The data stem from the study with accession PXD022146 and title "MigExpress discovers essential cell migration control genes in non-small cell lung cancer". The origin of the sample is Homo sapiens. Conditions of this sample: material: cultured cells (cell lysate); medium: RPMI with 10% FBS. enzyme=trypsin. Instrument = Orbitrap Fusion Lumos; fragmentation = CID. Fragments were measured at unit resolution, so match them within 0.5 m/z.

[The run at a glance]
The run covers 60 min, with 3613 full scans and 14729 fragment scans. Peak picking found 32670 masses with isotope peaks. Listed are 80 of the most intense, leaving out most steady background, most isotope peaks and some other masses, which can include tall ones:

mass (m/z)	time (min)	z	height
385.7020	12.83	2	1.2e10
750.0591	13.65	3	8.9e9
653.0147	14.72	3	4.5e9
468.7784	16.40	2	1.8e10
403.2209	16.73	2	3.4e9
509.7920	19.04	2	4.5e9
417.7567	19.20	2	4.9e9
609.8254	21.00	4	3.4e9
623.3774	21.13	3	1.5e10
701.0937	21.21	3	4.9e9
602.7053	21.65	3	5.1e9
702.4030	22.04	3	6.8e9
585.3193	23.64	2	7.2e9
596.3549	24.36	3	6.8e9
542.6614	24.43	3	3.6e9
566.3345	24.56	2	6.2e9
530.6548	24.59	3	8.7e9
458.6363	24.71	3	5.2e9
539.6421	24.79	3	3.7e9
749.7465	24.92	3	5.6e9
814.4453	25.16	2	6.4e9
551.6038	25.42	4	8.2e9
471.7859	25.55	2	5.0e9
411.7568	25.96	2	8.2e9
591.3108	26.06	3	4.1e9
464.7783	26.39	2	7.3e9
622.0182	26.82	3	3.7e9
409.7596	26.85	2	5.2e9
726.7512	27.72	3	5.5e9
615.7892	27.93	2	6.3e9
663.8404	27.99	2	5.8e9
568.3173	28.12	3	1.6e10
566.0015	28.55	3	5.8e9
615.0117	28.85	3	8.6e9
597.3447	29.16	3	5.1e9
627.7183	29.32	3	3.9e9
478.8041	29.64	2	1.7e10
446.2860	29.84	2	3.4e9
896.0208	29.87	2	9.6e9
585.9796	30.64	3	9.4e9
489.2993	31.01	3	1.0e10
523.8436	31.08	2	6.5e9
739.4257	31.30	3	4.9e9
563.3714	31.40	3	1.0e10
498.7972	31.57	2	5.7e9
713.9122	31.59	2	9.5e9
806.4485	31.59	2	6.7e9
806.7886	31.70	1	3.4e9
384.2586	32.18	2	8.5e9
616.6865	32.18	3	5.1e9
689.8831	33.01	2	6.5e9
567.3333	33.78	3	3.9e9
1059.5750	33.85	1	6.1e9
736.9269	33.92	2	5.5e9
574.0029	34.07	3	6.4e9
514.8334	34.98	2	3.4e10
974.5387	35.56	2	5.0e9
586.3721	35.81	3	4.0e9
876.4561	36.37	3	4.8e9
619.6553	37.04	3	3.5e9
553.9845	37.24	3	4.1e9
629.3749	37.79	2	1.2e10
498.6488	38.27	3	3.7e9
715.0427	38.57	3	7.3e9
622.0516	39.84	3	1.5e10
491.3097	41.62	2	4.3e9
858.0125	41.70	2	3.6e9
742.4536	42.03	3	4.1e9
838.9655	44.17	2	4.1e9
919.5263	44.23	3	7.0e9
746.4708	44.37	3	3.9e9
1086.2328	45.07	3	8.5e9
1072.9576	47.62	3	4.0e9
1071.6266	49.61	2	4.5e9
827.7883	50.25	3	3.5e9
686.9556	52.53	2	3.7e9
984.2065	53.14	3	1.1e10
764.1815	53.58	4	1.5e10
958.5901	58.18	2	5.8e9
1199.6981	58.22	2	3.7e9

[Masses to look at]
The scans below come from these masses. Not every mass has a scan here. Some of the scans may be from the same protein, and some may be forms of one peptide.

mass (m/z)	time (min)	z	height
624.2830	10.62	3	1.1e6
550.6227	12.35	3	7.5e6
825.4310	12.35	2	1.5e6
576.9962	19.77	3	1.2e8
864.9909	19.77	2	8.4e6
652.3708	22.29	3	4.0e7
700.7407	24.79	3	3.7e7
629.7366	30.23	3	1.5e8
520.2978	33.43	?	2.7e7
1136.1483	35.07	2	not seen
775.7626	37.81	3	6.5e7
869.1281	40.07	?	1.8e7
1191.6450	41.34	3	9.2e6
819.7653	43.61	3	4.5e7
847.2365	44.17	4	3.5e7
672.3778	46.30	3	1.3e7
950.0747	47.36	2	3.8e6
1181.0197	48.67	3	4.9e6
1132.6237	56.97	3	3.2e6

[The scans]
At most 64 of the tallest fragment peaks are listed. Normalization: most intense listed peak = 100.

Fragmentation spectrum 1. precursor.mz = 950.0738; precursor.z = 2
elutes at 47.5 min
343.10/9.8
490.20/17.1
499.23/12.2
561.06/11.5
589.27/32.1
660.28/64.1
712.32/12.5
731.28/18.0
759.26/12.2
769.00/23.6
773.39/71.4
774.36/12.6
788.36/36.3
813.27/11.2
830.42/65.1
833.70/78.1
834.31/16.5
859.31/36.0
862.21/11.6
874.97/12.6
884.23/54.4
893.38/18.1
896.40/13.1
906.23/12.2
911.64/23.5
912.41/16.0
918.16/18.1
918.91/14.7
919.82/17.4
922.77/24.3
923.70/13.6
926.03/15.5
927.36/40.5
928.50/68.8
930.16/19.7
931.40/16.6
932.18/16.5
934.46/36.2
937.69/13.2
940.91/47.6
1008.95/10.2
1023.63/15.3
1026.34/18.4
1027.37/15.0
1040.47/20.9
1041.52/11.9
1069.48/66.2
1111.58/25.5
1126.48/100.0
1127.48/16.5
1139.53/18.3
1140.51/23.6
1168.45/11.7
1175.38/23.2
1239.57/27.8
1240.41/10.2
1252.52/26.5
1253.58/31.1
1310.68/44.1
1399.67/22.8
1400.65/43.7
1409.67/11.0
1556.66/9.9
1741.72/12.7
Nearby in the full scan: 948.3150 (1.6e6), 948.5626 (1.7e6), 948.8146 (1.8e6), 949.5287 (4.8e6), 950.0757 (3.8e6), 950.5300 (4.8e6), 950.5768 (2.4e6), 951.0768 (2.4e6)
Annotated peaks: b1 343.10, b2 490.20, b3 589.27, b4 660.28, y4 731.28, b5 773.39, b5 iso1 774.36, y5 788.36, b6 830.42, y6 859.31, b7 927.36, precursor-H2O++ 940.91, b8 1040.47, b8 iso1 1041.52, y8 1069.48, b9 1111.58, y9 1126.48, y9 iso1 1127.48, y10 1239.57, y10 iso1 1240.41, y11 1310.68, y12 1409.67, y13 1556.66
Putative peptide: (tmt)-LFVALGPIAGPEEK(tmt) - firm, 99%

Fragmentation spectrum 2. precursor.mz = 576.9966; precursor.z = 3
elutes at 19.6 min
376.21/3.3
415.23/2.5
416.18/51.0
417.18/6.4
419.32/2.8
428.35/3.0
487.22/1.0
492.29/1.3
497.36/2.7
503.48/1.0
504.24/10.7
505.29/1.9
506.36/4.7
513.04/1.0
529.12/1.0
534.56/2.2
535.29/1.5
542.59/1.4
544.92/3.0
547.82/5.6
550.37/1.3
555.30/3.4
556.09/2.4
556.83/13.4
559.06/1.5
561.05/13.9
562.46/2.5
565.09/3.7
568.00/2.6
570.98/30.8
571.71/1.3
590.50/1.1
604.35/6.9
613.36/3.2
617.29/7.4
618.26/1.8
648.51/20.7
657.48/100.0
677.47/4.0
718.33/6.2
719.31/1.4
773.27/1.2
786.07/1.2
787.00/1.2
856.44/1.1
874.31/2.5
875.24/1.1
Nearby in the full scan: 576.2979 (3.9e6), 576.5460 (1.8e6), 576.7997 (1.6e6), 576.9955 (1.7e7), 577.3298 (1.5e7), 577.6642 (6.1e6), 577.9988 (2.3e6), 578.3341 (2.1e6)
Annotated peaks: y1 376.21, b2 416.18, b2 iso1 417.18, y5++ 428.35, y2 504.24, y2 iso1 505.29, b7++ 506.36, b8++ 556.83, precursor-H2O+++ 570.98, b9++ 613.36, y3 617.29, y3 iso1 618.26, y9-H2O++ 648.51, y9++ 657.48, b10++ 677.47, y4 718.33, y4 iso1 719.31, b6 874.31, b6 iso1 875.24
Putative peptide: (tmt)-ADPPYTHTIQK(tmt) - firm, 99%

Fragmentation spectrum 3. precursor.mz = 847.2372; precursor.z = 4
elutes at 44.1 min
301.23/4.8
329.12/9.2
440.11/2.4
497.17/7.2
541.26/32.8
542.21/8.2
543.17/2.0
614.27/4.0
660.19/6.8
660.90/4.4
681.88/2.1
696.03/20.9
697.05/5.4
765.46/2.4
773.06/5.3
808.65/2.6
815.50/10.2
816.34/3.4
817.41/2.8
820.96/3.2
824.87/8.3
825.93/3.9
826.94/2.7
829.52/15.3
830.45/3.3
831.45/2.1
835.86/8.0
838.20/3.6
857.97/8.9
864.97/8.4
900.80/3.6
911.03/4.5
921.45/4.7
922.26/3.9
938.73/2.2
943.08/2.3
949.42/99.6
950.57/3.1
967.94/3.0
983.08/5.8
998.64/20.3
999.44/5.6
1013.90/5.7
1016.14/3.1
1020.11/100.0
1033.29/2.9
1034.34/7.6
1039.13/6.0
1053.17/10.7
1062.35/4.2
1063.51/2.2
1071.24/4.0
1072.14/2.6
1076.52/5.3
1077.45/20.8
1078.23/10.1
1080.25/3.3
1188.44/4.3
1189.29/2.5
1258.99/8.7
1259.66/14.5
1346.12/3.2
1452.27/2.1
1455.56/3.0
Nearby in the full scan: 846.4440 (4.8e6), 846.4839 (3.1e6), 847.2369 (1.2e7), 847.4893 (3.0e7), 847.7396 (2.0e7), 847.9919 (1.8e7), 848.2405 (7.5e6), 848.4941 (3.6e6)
Annotated peaks: a1 301.23, b1 329.12, y4 440.11, y5 541.26, y5 iso1 542.21, b8++ 696.03, b5 815.50, b11++ 829.52, y20+++ 857.97, y14++ 864.97, b20+++ 949.42, y17++ 998.64, y24+++ 1020.11, y18++ 1034.34, b16++ 1080.25
Putative peptide: (tmt)-VPFLEFK(tmt)APGIPSGMETLK(tmt)DTPAPR - firm, 99%

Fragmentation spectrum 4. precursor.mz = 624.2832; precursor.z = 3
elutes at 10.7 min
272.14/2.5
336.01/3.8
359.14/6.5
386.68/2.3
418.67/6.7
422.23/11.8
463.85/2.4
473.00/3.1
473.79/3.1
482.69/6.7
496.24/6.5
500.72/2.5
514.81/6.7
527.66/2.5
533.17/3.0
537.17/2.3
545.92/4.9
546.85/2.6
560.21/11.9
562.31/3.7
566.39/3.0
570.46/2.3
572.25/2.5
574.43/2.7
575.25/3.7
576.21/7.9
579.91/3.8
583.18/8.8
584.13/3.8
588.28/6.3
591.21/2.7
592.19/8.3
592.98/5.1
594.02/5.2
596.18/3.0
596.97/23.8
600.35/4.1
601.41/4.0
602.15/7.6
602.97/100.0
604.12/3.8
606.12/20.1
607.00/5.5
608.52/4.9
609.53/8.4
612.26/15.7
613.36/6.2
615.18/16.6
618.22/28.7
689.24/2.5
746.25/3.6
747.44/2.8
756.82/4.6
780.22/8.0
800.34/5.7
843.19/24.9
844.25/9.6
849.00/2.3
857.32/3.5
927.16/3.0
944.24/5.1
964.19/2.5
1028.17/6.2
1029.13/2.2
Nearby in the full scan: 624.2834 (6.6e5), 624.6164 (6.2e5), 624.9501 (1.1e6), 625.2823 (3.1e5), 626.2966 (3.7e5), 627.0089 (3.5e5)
Annotated peaks: y2 272.14, y3 359.14, y7++ 422.23, y4 496.24, b3 533.17, y5 583.18, y5 iso1 584.13, a4 592.19, b4-H2O 602.15, precursor-H2O+++ 618.22, y6 746.25, b5 780.22, y7 843.19, y7 iso1 844.25, y8 944.24
Putative peptide: (tmt)-DTSSC(cam)M(ox)TPYSHSPR - firm, 99%

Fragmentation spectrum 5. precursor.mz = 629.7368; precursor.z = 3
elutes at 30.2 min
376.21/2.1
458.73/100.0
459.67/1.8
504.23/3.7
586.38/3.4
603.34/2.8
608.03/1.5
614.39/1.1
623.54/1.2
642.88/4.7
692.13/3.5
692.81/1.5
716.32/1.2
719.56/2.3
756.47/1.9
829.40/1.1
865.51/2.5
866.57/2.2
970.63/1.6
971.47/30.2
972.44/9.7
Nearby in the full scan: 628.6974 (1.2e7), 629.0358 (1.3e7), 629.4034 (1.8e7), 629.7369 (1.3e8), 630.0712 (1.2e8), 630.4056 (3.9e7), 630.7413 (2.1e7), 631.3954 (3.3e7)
Annotated peaks: y1 376.21, b4++ 458.73, y2 504.23, y3 603.34, b8++ 642.88, y7 971.47, y7 iso1 972.44
Putative peptide: (tmt)-TK(tmt)IDPSALVQK(tmt) - firm, 99%

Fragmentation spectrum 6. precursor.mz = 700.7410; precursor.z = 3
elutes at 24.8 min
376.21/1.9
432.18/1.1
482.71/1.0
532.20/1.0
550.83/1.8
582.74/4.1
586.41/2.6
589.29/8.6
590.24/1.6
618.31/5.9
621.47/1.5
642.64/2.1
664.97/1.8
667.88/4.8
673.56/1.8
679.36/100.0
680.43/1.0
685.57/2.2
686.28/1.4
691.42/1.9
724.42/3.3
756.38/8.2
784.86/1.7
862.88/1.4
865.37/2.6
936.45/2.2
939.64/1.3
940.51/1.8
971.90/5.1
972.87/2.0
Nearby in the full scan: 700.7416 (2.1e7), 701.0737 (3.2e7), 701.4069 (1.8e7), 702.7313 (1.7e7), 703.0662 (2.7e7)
Annotated peaks: no ion series assigned
Putative peptide: not identified

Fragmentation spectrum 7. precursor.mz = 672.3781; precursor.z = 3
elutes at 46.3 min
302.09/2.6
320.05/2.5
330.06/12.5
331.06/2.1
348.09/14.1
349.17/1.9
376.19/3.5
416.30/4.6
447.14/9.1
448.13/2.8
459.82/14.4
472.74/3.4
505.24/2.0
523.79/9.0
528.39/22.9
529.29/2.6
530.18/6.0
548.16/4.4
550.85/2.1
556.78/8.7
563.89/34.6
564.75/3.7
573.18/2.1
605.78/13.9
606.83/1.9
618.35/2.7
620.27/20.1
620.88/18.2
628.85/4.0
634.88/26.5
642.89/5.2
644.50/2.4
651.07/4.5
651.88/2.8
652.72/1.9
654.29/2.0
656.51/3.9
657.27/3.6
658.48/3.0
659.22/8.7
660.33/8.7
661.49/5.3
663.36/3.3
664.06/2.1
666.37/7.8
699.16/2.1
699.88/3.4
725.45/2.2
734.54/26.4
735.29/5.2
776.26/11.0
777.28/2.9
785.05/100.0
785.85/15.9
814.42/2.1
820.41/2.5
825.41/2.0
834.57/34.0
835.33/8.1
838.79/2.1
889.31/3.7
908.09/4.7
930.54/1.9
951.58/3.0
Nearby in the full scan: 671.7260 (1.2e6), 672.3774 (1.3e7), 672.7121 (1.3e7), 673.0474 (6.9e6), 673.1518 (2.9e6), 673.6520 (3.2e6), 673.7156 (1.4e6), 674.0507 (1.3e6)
Annotated peaks: a3 320.05, b3-H2O 330.06, b3 348.09, y1 376.19, b4 447.14, b4 iso1 448.13, y6++ 459.82, y2 505.24, y12+++ 523.79, y7++ 528.39, b5-H2O 530.18, b5 548.16, y13+++ 556.78, y8++ 563.89, y14+++ 605.78, y3 618.35, y9++ 620.27, y15+++ 634.88, b6-H2O 659.22, y11++ 734.54, b7 776.26, b7 iso1 777.28, y12++ 785.05, b15++ 820.41, y13++ 834.57, b8 889.31, y14++ 908.09, y15++ 951.58
Putative peptide: (ac)-ASFVTEVLAHSGRLEK(tmt) - firm, 99%

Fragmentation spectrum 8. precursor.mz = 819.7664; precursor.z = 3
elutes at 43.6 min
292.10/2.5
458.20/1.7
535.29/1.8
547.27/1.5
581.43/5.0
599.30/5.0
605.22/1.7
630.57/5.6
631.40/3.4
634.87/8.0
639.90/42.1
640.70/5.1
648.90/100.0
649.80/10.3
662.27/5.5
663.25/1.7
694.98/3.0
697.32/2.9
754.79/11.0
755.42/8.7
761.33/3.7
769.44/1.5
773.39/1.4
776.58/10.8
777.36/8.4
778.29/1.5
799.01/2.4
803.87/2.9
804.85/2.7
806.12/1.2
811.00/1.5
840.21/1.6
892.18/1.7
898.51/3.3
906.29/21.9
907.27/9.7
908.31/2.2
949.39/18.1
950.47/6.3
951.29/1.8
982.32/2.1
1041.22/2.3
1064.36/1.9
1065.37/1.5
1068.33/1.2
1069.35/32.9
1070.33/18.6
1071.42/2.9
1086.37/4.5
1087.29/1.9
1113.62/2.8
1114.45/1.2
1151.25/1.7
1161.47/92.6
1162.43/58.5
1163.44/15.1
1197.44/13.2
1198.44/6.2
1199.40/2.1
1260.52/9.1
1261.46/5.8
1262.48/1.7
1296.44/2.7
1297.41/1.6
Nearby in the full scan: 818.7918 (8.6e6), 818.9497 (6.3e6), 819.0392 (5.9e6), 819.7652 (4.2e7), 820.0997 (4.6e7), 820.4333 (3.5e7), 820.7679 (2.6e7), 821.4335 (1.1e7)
Annotated peaks: y11++ 581.43, b8++ 599.30, b9-H2O++ 639.90, b9++ 648.90, y6 662.27, y6 iso1 663.25, b10++ 697.32, b11++ 754.79, y7 761.33, b7 840.21, b14++ 898.51, y9 949.39, y9 iso1 950.47, b18++ 1113.62, y11 1161.47, y11 iso1 1162.43, b8 1197.44, b8 iso1 1198.44, y12 1260.52, y12 iso1 1261.46, b9 1296.44, b9 iso1 1297.41
Putative peptide: SVMTEEYK(tmt)VPDGMVGFIIGR - firm, 99%

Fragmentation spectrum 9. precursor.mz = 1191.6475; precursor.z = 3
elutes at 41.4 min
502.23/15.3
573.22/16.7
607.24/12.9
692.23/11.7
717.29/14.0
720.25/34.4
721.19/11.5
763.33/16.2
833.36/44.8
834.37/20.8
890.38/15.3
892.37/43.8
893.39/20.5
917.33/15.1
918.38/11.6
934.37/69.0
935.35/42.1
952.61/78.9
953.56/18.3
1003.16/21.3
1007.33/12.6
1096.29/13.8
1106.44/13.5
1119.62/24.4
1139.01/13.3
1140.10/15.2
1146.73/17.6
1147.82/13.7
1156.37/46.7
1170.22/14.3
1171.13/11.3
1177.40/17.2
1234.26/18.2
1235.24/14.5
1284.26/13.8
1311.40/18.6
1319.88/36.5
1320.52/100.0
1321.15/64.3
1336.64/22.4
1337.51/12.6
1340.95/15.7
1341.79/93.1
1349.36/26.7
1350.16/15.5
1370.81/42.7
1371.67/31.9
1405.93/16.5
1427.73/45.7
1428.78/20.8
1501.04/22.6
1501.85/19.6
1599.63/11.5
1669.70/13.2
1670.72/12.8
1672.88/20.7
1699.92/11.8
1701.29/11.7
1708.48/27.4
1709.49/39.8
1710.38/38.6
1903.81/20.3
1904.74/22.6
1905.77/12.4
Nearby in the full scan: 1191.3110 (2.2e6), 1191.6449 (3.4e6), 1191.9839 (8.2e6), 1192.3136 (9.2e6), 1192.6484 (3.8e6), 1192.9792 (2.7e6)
Annotated peaks: b3 502.23, b4 573.22, b5 720.25, b5 iso1 721.19, y5 763.33, b6 833.36, b6 iso1 834.37, y6 892.37, y6 iso1 893.39, b7-NH3 917.33, b7 934.37, b7 iso1 935.35, y13++ 952.61, y14++ 1003.16, y7 1007.33, y15++ 1096.29, y8 1106.44, b16++ 1119.62, y16++ 1146.73, b18++ 1234.26, y19++ 1320.52, y10 1336.64, y10 iso1 1337.51, y20++ 1370.81, b21++ 1405.93, y21++ 1427.73, y22++ 1501.04, b25++ 1599.63, b13 1669.70, b13 iso1 1670.72
Putative peptide: (tmt)-SANAFLTPSYTWTPLK(tmt)TEVDESQATK(tmt) - firm, 99%

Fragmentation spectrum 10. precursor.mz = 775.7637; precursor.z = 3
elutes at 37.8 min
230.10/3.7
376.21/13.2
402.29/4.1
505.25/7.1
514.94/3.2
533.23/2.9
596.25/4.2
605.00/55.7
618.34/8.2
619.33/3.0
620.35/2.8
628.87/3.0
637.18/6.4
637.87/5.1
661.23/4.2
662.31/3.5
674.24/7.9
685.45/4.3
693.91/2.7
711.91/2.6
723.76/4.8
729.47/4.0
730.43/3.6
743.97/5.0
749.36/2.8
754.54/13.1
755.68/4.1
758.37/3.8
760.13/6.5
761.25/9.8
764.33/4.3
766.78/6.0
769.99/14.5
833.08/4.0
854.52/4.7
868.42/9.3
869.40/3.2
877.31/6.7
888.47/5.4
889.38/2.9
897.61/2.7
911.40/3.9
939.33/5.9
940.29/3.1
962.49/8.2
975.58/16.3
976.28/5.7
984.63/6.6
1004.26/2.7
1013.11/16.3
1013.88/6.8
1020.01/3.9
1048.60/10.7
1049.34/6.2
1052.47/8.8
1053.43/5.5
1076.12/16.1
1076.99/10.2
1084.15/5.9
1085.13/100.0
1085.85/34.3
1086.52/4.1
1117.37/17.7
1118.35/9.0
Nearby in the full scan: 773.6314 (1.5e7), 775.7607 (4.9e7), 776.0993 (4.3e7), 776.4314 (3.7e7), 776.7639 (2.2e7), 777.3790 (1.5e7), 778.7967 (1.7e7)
Annotated peaks: y1 376.21, b2 402.29, b3 533.23, y8++ 605.00, y3 618.34, y3 iso1 619.33, b4 661.23, b10++ 693.91, b11++ 729.47, precursor-H2O+++ 769.99, y12++ 833.08, b13++ 854.52, y5 868.42, y5 iso1 869.40, y14++ 962.49, b15++ 975.58, y15++ 1013.11, y7 1052.47, y7 iso1 1053.43, b8 1117.37, b8 iso1 1118.35
Putative peptide: (tmt)-ATMQNLNDRLASYLEK(tmt) - firm, 99%

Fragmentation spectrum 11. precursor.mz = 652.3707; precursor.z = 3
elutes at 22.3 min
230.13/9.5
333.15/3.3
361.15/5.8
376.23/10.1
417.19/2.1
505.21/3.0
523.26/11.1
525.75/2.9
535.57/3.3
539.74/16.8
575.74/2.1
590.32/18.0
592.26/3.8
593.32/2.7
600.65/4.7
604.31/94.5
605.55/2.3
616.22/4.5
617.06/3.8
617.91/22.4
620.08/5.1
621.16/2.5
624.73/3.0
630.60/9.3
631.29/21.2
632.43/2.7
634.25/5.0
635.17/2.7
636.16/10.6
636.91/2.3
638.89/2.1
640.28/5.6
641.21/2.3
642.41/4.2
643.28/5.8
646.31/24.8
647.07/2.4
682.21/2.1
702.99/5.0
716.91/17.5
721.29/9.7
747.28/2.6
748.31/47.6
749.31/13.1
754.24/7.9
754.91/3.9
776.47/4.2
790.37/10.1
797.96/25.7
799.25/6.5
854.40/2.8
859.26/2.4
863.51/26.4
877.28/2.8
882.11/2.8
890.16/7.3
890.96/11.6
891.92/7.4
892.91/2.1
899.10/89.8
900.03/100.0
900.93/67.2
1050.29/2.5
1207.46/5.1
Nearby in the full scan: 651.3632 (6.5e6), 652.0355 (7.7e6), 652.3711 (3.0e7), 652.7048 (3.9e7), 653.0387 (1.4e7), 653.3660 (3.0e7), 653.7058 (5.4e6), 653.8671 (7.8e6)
Annotated peaks: a1 333.15, y1 376.23, b3 505.21, y2 523.26, b6++ 539.74, b4 592.26, b7++ 604.31, y6++ 617.91, precursor-H2O+++ 646.31, b9++ or y8-H2O++ 716.91, b5 721.29, y4 748.31, y4 iso1 749.31, b10++ 790.37, y10++ 797.96, b7 1207.46
Putative peptide: (tmt)-MSGSEK(tmt)EPQFK(tmt) - firm, 99%

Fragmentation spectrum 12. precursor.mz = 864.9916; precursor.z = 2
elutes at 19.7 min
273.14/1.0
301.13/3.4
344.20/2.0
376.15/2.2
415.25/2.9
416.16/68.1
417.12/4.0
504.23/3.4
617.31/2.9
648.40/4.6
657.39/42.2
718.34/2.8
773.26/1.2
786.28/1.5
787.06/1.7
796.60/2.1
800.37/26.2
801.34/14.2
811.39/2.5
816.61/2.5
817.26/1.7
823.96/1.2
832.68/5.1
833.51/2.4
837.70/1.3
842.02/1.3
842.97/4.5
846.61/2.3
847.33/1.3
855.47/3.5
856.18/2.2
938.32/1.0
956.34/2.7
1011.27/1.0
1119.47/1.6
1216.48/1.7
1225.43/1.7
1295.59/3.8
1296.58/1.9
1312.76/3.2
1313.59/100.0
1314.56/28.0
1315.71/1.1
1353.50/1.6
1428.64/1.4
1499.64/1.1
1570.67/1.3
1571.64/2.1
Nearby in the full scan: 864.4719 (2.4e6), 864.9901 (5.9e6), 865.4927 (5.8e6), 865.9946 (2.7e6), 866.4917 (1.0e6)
Same neutral mass as scan 2, in a different charge state and at about the same time. Recurring here: scan 2's b2, y1, y2, y3, y4 and y9++.
Annotated peaks: a1 273.14, b1 301.13, y1 376.15, b2 416.16, b2 iso1 417.12, y2 504.23, y3 617.31, y9-H2O++ 648.40, y9++ 657.39, y4 718.34, b5 773.26, y5 855.47, y6 956.34, y9-H2O 1295.59, y9 1313.59, y9 iso1 1314.56
Putative peptide: (tmt)-ADPPYTHTIQK(tmt) - firm, 99%

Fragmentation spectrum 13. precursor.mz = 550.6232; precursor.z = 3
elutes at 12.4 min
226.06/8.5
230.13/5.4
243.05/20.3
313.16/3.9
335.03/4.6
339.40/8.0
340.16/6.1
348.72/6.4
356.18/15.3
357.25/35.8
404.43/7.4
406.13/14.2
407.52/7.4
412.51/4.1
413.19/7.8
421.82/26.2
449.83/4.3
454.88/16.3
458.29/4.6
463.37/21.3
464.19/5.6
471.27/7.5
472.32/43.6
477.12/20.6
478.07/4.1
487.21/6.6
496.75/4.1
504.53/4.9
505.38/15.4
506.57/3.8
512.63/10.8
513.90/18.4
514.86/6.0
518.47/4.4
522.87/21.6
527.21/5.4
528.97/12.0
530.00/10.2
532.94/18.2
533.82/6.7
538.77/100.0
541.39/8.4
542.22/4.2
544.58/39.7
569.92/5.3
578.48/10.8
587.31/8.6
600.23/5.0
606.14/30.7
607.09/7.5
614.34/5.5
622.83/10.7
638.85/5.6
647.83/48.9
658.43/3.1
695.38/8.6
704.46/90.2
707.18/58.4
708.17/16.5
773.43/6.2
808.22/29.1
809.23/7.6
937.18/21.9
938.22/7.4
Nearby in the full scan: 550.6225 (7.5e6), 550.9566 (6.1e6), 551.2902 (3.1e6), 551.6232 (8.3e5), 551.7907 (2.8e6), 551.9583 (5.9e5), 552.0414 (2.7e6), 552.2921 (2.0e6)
Annotated peaks: b2-NH3 226.06, b2 243.05, y2 335.03, b3 356.18, b4++ 357.25, y3 406.13, b5++ 421.82, b6-H2O++ 463.37, b6++ 472.32, y4 477.12, y4 iso1 478.07, y11+++ 512.63, b7-H2O++ 513.90, b7++ 522.87, precursor-H2O+++ 544.58, b8++ 587.31, y5 606.14, y5 iso1 607.09, b9++ 622.83, y9++ 647.83, b10++ 658.43, b4-H2O or y10-H2O++ 695.38, y10++ 704.46, y6 707.18, y6 iso1 708.17, y7 808.22, y7 iso1 809.23, y8 937.18, y8 iso1 938.22
Putative peptide: NQLK(tmt)ETTEAAC(cam)R - firm, 99%

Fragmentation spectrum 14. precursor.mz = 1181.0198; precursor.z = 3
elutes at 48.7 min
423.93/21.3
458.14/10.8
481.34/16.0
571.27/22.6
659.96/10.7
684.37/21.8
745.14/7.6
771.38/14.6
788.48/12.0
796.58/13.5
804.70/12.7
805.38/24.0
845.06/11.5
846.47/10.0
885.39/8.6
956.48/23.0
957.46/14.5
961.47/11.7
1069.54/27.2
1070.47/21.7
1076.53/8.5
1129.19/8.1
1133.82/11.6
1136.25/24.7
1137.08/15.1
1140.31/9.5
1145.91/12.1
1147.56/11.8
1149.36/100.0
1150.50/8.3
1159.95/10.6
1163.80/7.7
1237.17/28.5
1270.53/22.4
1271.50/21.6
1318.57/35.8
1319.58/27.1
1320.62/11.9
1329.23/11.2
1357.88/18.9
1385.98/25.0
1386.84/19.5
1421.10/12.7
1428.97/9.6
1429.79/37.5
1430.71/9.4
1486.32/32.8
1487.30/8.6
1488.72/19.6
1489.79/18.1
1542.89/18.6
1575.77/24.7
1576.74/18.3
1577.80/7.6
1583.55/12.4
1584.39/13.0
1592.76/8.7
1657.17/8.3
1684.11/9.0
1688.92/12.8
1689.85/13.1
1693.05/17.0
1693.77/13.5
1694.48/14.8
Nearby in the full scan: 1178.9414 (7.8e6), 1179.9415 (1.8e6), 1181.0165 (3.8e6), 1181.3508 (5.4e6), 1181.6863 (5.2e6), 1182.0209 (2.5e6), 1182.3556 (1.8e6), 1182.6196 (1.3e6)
Annotated peaks: y3++ 423.93, b2 458.14, y4++ 481.34, b3 571.27, y8++ 659.96, b4 684.37, y10++ 745.14, b5 771.38, y11++ 788.48, b14++ 805.38, y12++ 845.06, y3 846.47, b7 885.39, b8 956.48, b8 iso1 957.46, y4 961.47, b9 1069.54, b9 iso1 1070.47, y5 1076.53, y17++ 1136.25, y6 1147.56, y19++ 1237.17, b11 1270.53, b11 iso1 1271.50, y8 1318.57, y8 iso1 1319.58, y21++ 1329.23, y23++ 1385.98, y24++ 1429.79, y25++ 1486.32, y10 1488.72, y10 iso1 1489.79, y11 1575.77, y11 iso1 1576.74, y12 1688.92, y12 iso1 1689.85
Putative peptide: (tmt)-EVILSGGAINSPQLLMLSGIGNADDLK(tmt)K(tmt) - firm, 99%

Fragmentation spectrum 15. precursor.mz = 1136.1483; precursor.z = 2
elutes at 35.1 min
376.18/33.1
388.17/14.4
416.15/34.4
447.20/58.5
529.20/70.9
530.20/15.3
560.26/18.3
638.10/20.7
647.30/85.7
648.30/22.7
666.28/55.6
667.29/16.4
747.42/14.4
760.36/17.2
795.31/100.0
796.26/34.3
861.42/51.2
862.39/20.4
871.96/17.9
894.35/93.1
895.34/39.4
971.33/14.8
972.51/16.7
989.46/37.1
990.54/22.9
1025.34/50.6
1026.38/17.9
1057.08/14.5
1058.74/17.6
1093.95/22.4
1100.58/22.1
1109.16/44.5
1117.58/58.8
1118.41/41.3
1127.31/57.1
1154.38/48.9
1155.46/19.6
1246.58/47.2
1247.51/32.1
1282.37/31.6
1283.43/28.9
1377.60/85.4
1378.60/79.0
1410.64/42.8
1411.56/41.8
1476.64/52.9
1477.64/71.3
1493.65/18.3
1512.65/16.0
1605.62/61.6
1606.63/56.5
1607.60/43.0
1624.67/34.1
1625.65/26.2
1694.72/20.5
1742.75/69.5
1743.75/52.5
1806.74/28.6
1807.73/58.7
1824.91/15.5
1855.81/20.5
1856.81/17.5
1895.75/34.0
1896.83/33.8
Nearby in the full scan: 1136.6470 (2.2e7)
Annotated peaks: y1 376.18, a2 388.17, b2 416.15, y2 447.20, b3 529.20, b3 iso1 530.20, y3 560.26, y4 647.30, b4 666.28, b4 iso1 667.29, b11-H2O++ 747.42, y5 760.36, b5 795.31, b5 iso1 796.26, y6 861.42, y6 iso1 862.39, y13++ 871.96, b6 894.35, b6 iso1 895.34, y7-NH3 972.51, y7 989.46, y7 iso1 990.54, b7 1025.34, b7 iso1 1026.38, y8-NH3 1100.58, y8 1117.58, y8 iso1 1118.41, precursor-H2O++ 1127.31, b8 1154.38, b8 iso1 1155.46, y9 1246.58, y9 iso1 1247.51, y10 1377.60, y10 iso1 1378.60, b10 1410.64, b10 iso1 1411.56, y11 1476.64, b11-H2O 1493.65, y12 1605.62, y12 iso1 1606.63, b12 1624.67, b12 iso1 1625.65, b13-NH3 1694.72, y13 1742.75, y13 iso1 1743.75, b14-H2O 1806.74, b14 1824.91, y14 1855.81, y14 iso1 1856.81, b15 1895.75, b15 iso1 1896.83
Putative peptide: (tmt)-SVLHEVMEQQTLSIAK(tmt) - firm, 99%

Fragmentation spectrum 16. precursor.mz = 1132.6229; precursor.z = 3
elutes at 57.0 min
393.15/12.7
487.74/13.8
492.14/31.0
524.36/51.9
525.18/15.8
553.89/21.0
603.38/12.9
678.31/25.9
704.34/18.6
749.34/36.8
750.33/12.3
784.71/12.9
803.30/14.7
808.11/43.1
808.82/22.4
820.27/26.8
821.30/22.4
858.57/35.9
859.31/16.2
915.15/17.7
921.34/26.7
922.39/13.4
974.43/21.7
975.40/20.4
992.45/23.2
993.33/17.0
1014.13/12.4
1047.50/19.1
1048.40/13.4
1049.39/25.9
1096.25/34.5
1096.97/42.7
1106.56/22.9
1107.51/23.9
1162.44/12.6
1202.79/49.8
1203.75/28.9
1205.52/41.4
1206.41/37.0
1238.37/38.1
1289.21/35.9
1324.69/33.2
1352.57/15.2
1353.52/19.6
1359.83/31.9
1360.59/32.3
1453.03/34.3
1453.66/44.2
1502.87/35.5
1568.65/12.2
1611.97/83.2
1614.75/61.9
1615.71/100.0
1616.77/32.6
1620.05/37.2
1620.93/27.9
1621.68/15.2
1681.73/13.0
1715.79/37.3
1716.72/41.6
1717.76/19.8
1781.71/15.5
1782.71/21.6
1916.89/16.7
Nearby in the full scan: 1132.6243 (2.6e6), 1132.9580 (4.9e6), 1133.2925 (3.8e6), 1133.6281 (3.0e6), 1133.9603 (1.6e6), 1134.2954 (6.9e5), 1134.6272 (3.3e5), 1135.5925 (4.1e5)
Annotated peaks: b1 393.15, b2 492.14, y7++ 524.36, b9++ 553.89, b10++ 603.38, b3 678.31, y4 704.34, b4 749.34, b4 iso1 750.33, b13++ 784.71, y5 803.30, y12++ 808.11, b5 820.27, y13++ 858.57, y22+++ 859.31, y14++ 915.15, b6 921.34, b6 iso1 922.39, b7-H2O 974.43, b7 992.45, b7 iso1 993.33, y7 1047.50, y7 iso1 1048.40, b8 1049.39, y17++ 1096.25, b9 1106.56, y8 1162.44, y20++ 1202.79, b10 1205.52, b10 iso1 1206.41, y21++ 1238.37, y23++ 1324.69, b11 1352.57, y24++ 1359.83, y25++ 1453.03, y12 1614.75, y13 1715.79, y13 iso1 1716.72, b15 1781.71
Putative peptide: (tmt)-YVWAATAGGVFQSITPIEIDMIVGK(tmt)DR - firm, 99%

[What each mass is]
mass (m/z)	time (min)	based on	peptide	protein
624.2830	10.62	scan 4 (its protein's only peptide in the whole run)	(tmt)-DTSSC(cam)M(ox)TPYSHSPR	ALX1 (rests on one peptide)
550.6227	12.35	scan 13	NQLK(tmt)ETTEAAC(cam)R	GSTK1
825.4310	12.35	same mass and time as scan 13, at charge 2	NQLK(tmt)ETTEAAC(cam)R	GSTK1
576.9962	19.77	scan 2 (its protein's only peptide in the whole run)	(tmt)-ADPPYTHTIQK(tmt)	EPS8 (rests on one peptide)
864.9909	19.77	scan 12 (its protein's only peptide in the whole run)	(tmt)-ADPPYTHTIQK(tmt)	EPS8 (rests on one peptide)
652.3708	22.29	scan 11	(tmt)-MSGSEK(tmt)EPQFK(tmt)	CCZ1
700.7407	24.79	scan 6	unknown	-
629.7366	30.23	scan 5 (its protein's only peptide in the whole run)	(tmt)-TK(tmt)IDPSALVQK(tmt)	SLX9 (rests on one peptide)
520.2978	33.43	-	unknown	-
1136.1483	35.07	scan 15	(tmt)-SVLHEVMEQQTLSIAK(tmt)	MCM4
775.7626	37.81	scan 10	(tmt)-ATMQNLNDRLASYLEK(tmt)	KRT23 (or a close relative), a contaminant
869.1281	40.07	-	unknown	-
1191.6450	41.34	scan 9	(tmt)-SANAFLTPSYTWTPLK(tmt)TEVDESQATK(tmt)	DLGAP5
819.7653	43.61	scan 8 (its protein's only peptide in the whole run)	SVMTEEYK(tmt)VPDGMVGFIIGR	FUBP1 (rests on one peptide)
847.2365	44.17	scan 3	(tmt)-VPFLEFK(tmt)APGIPSGMETLK(tmt)DTPAPR	SULT1A1
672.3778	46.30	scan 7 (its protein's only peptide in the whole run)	(ac)-ASFVTEVLAHSGRLEK(tmt)	ZW10 (rests on one peptide)
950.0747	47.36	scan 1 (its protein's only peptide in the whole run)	(tmt)-LFVALGPIAGPEEK(tmt)	FASTKD1 (rests on one peptide)
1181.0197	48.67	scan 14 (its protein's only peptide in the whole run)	(tmt)-EVILSGGAINSPQLLMLSGIGNADDLK(tmt)K(tmt)	CHDH (rests on one peptide)
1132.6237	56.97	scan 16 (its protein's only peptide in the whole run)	(tmt)-YVWAATAGGVFQSITPIEIDMIVGK(tmt)DR	PFN2 (rests on one peptide)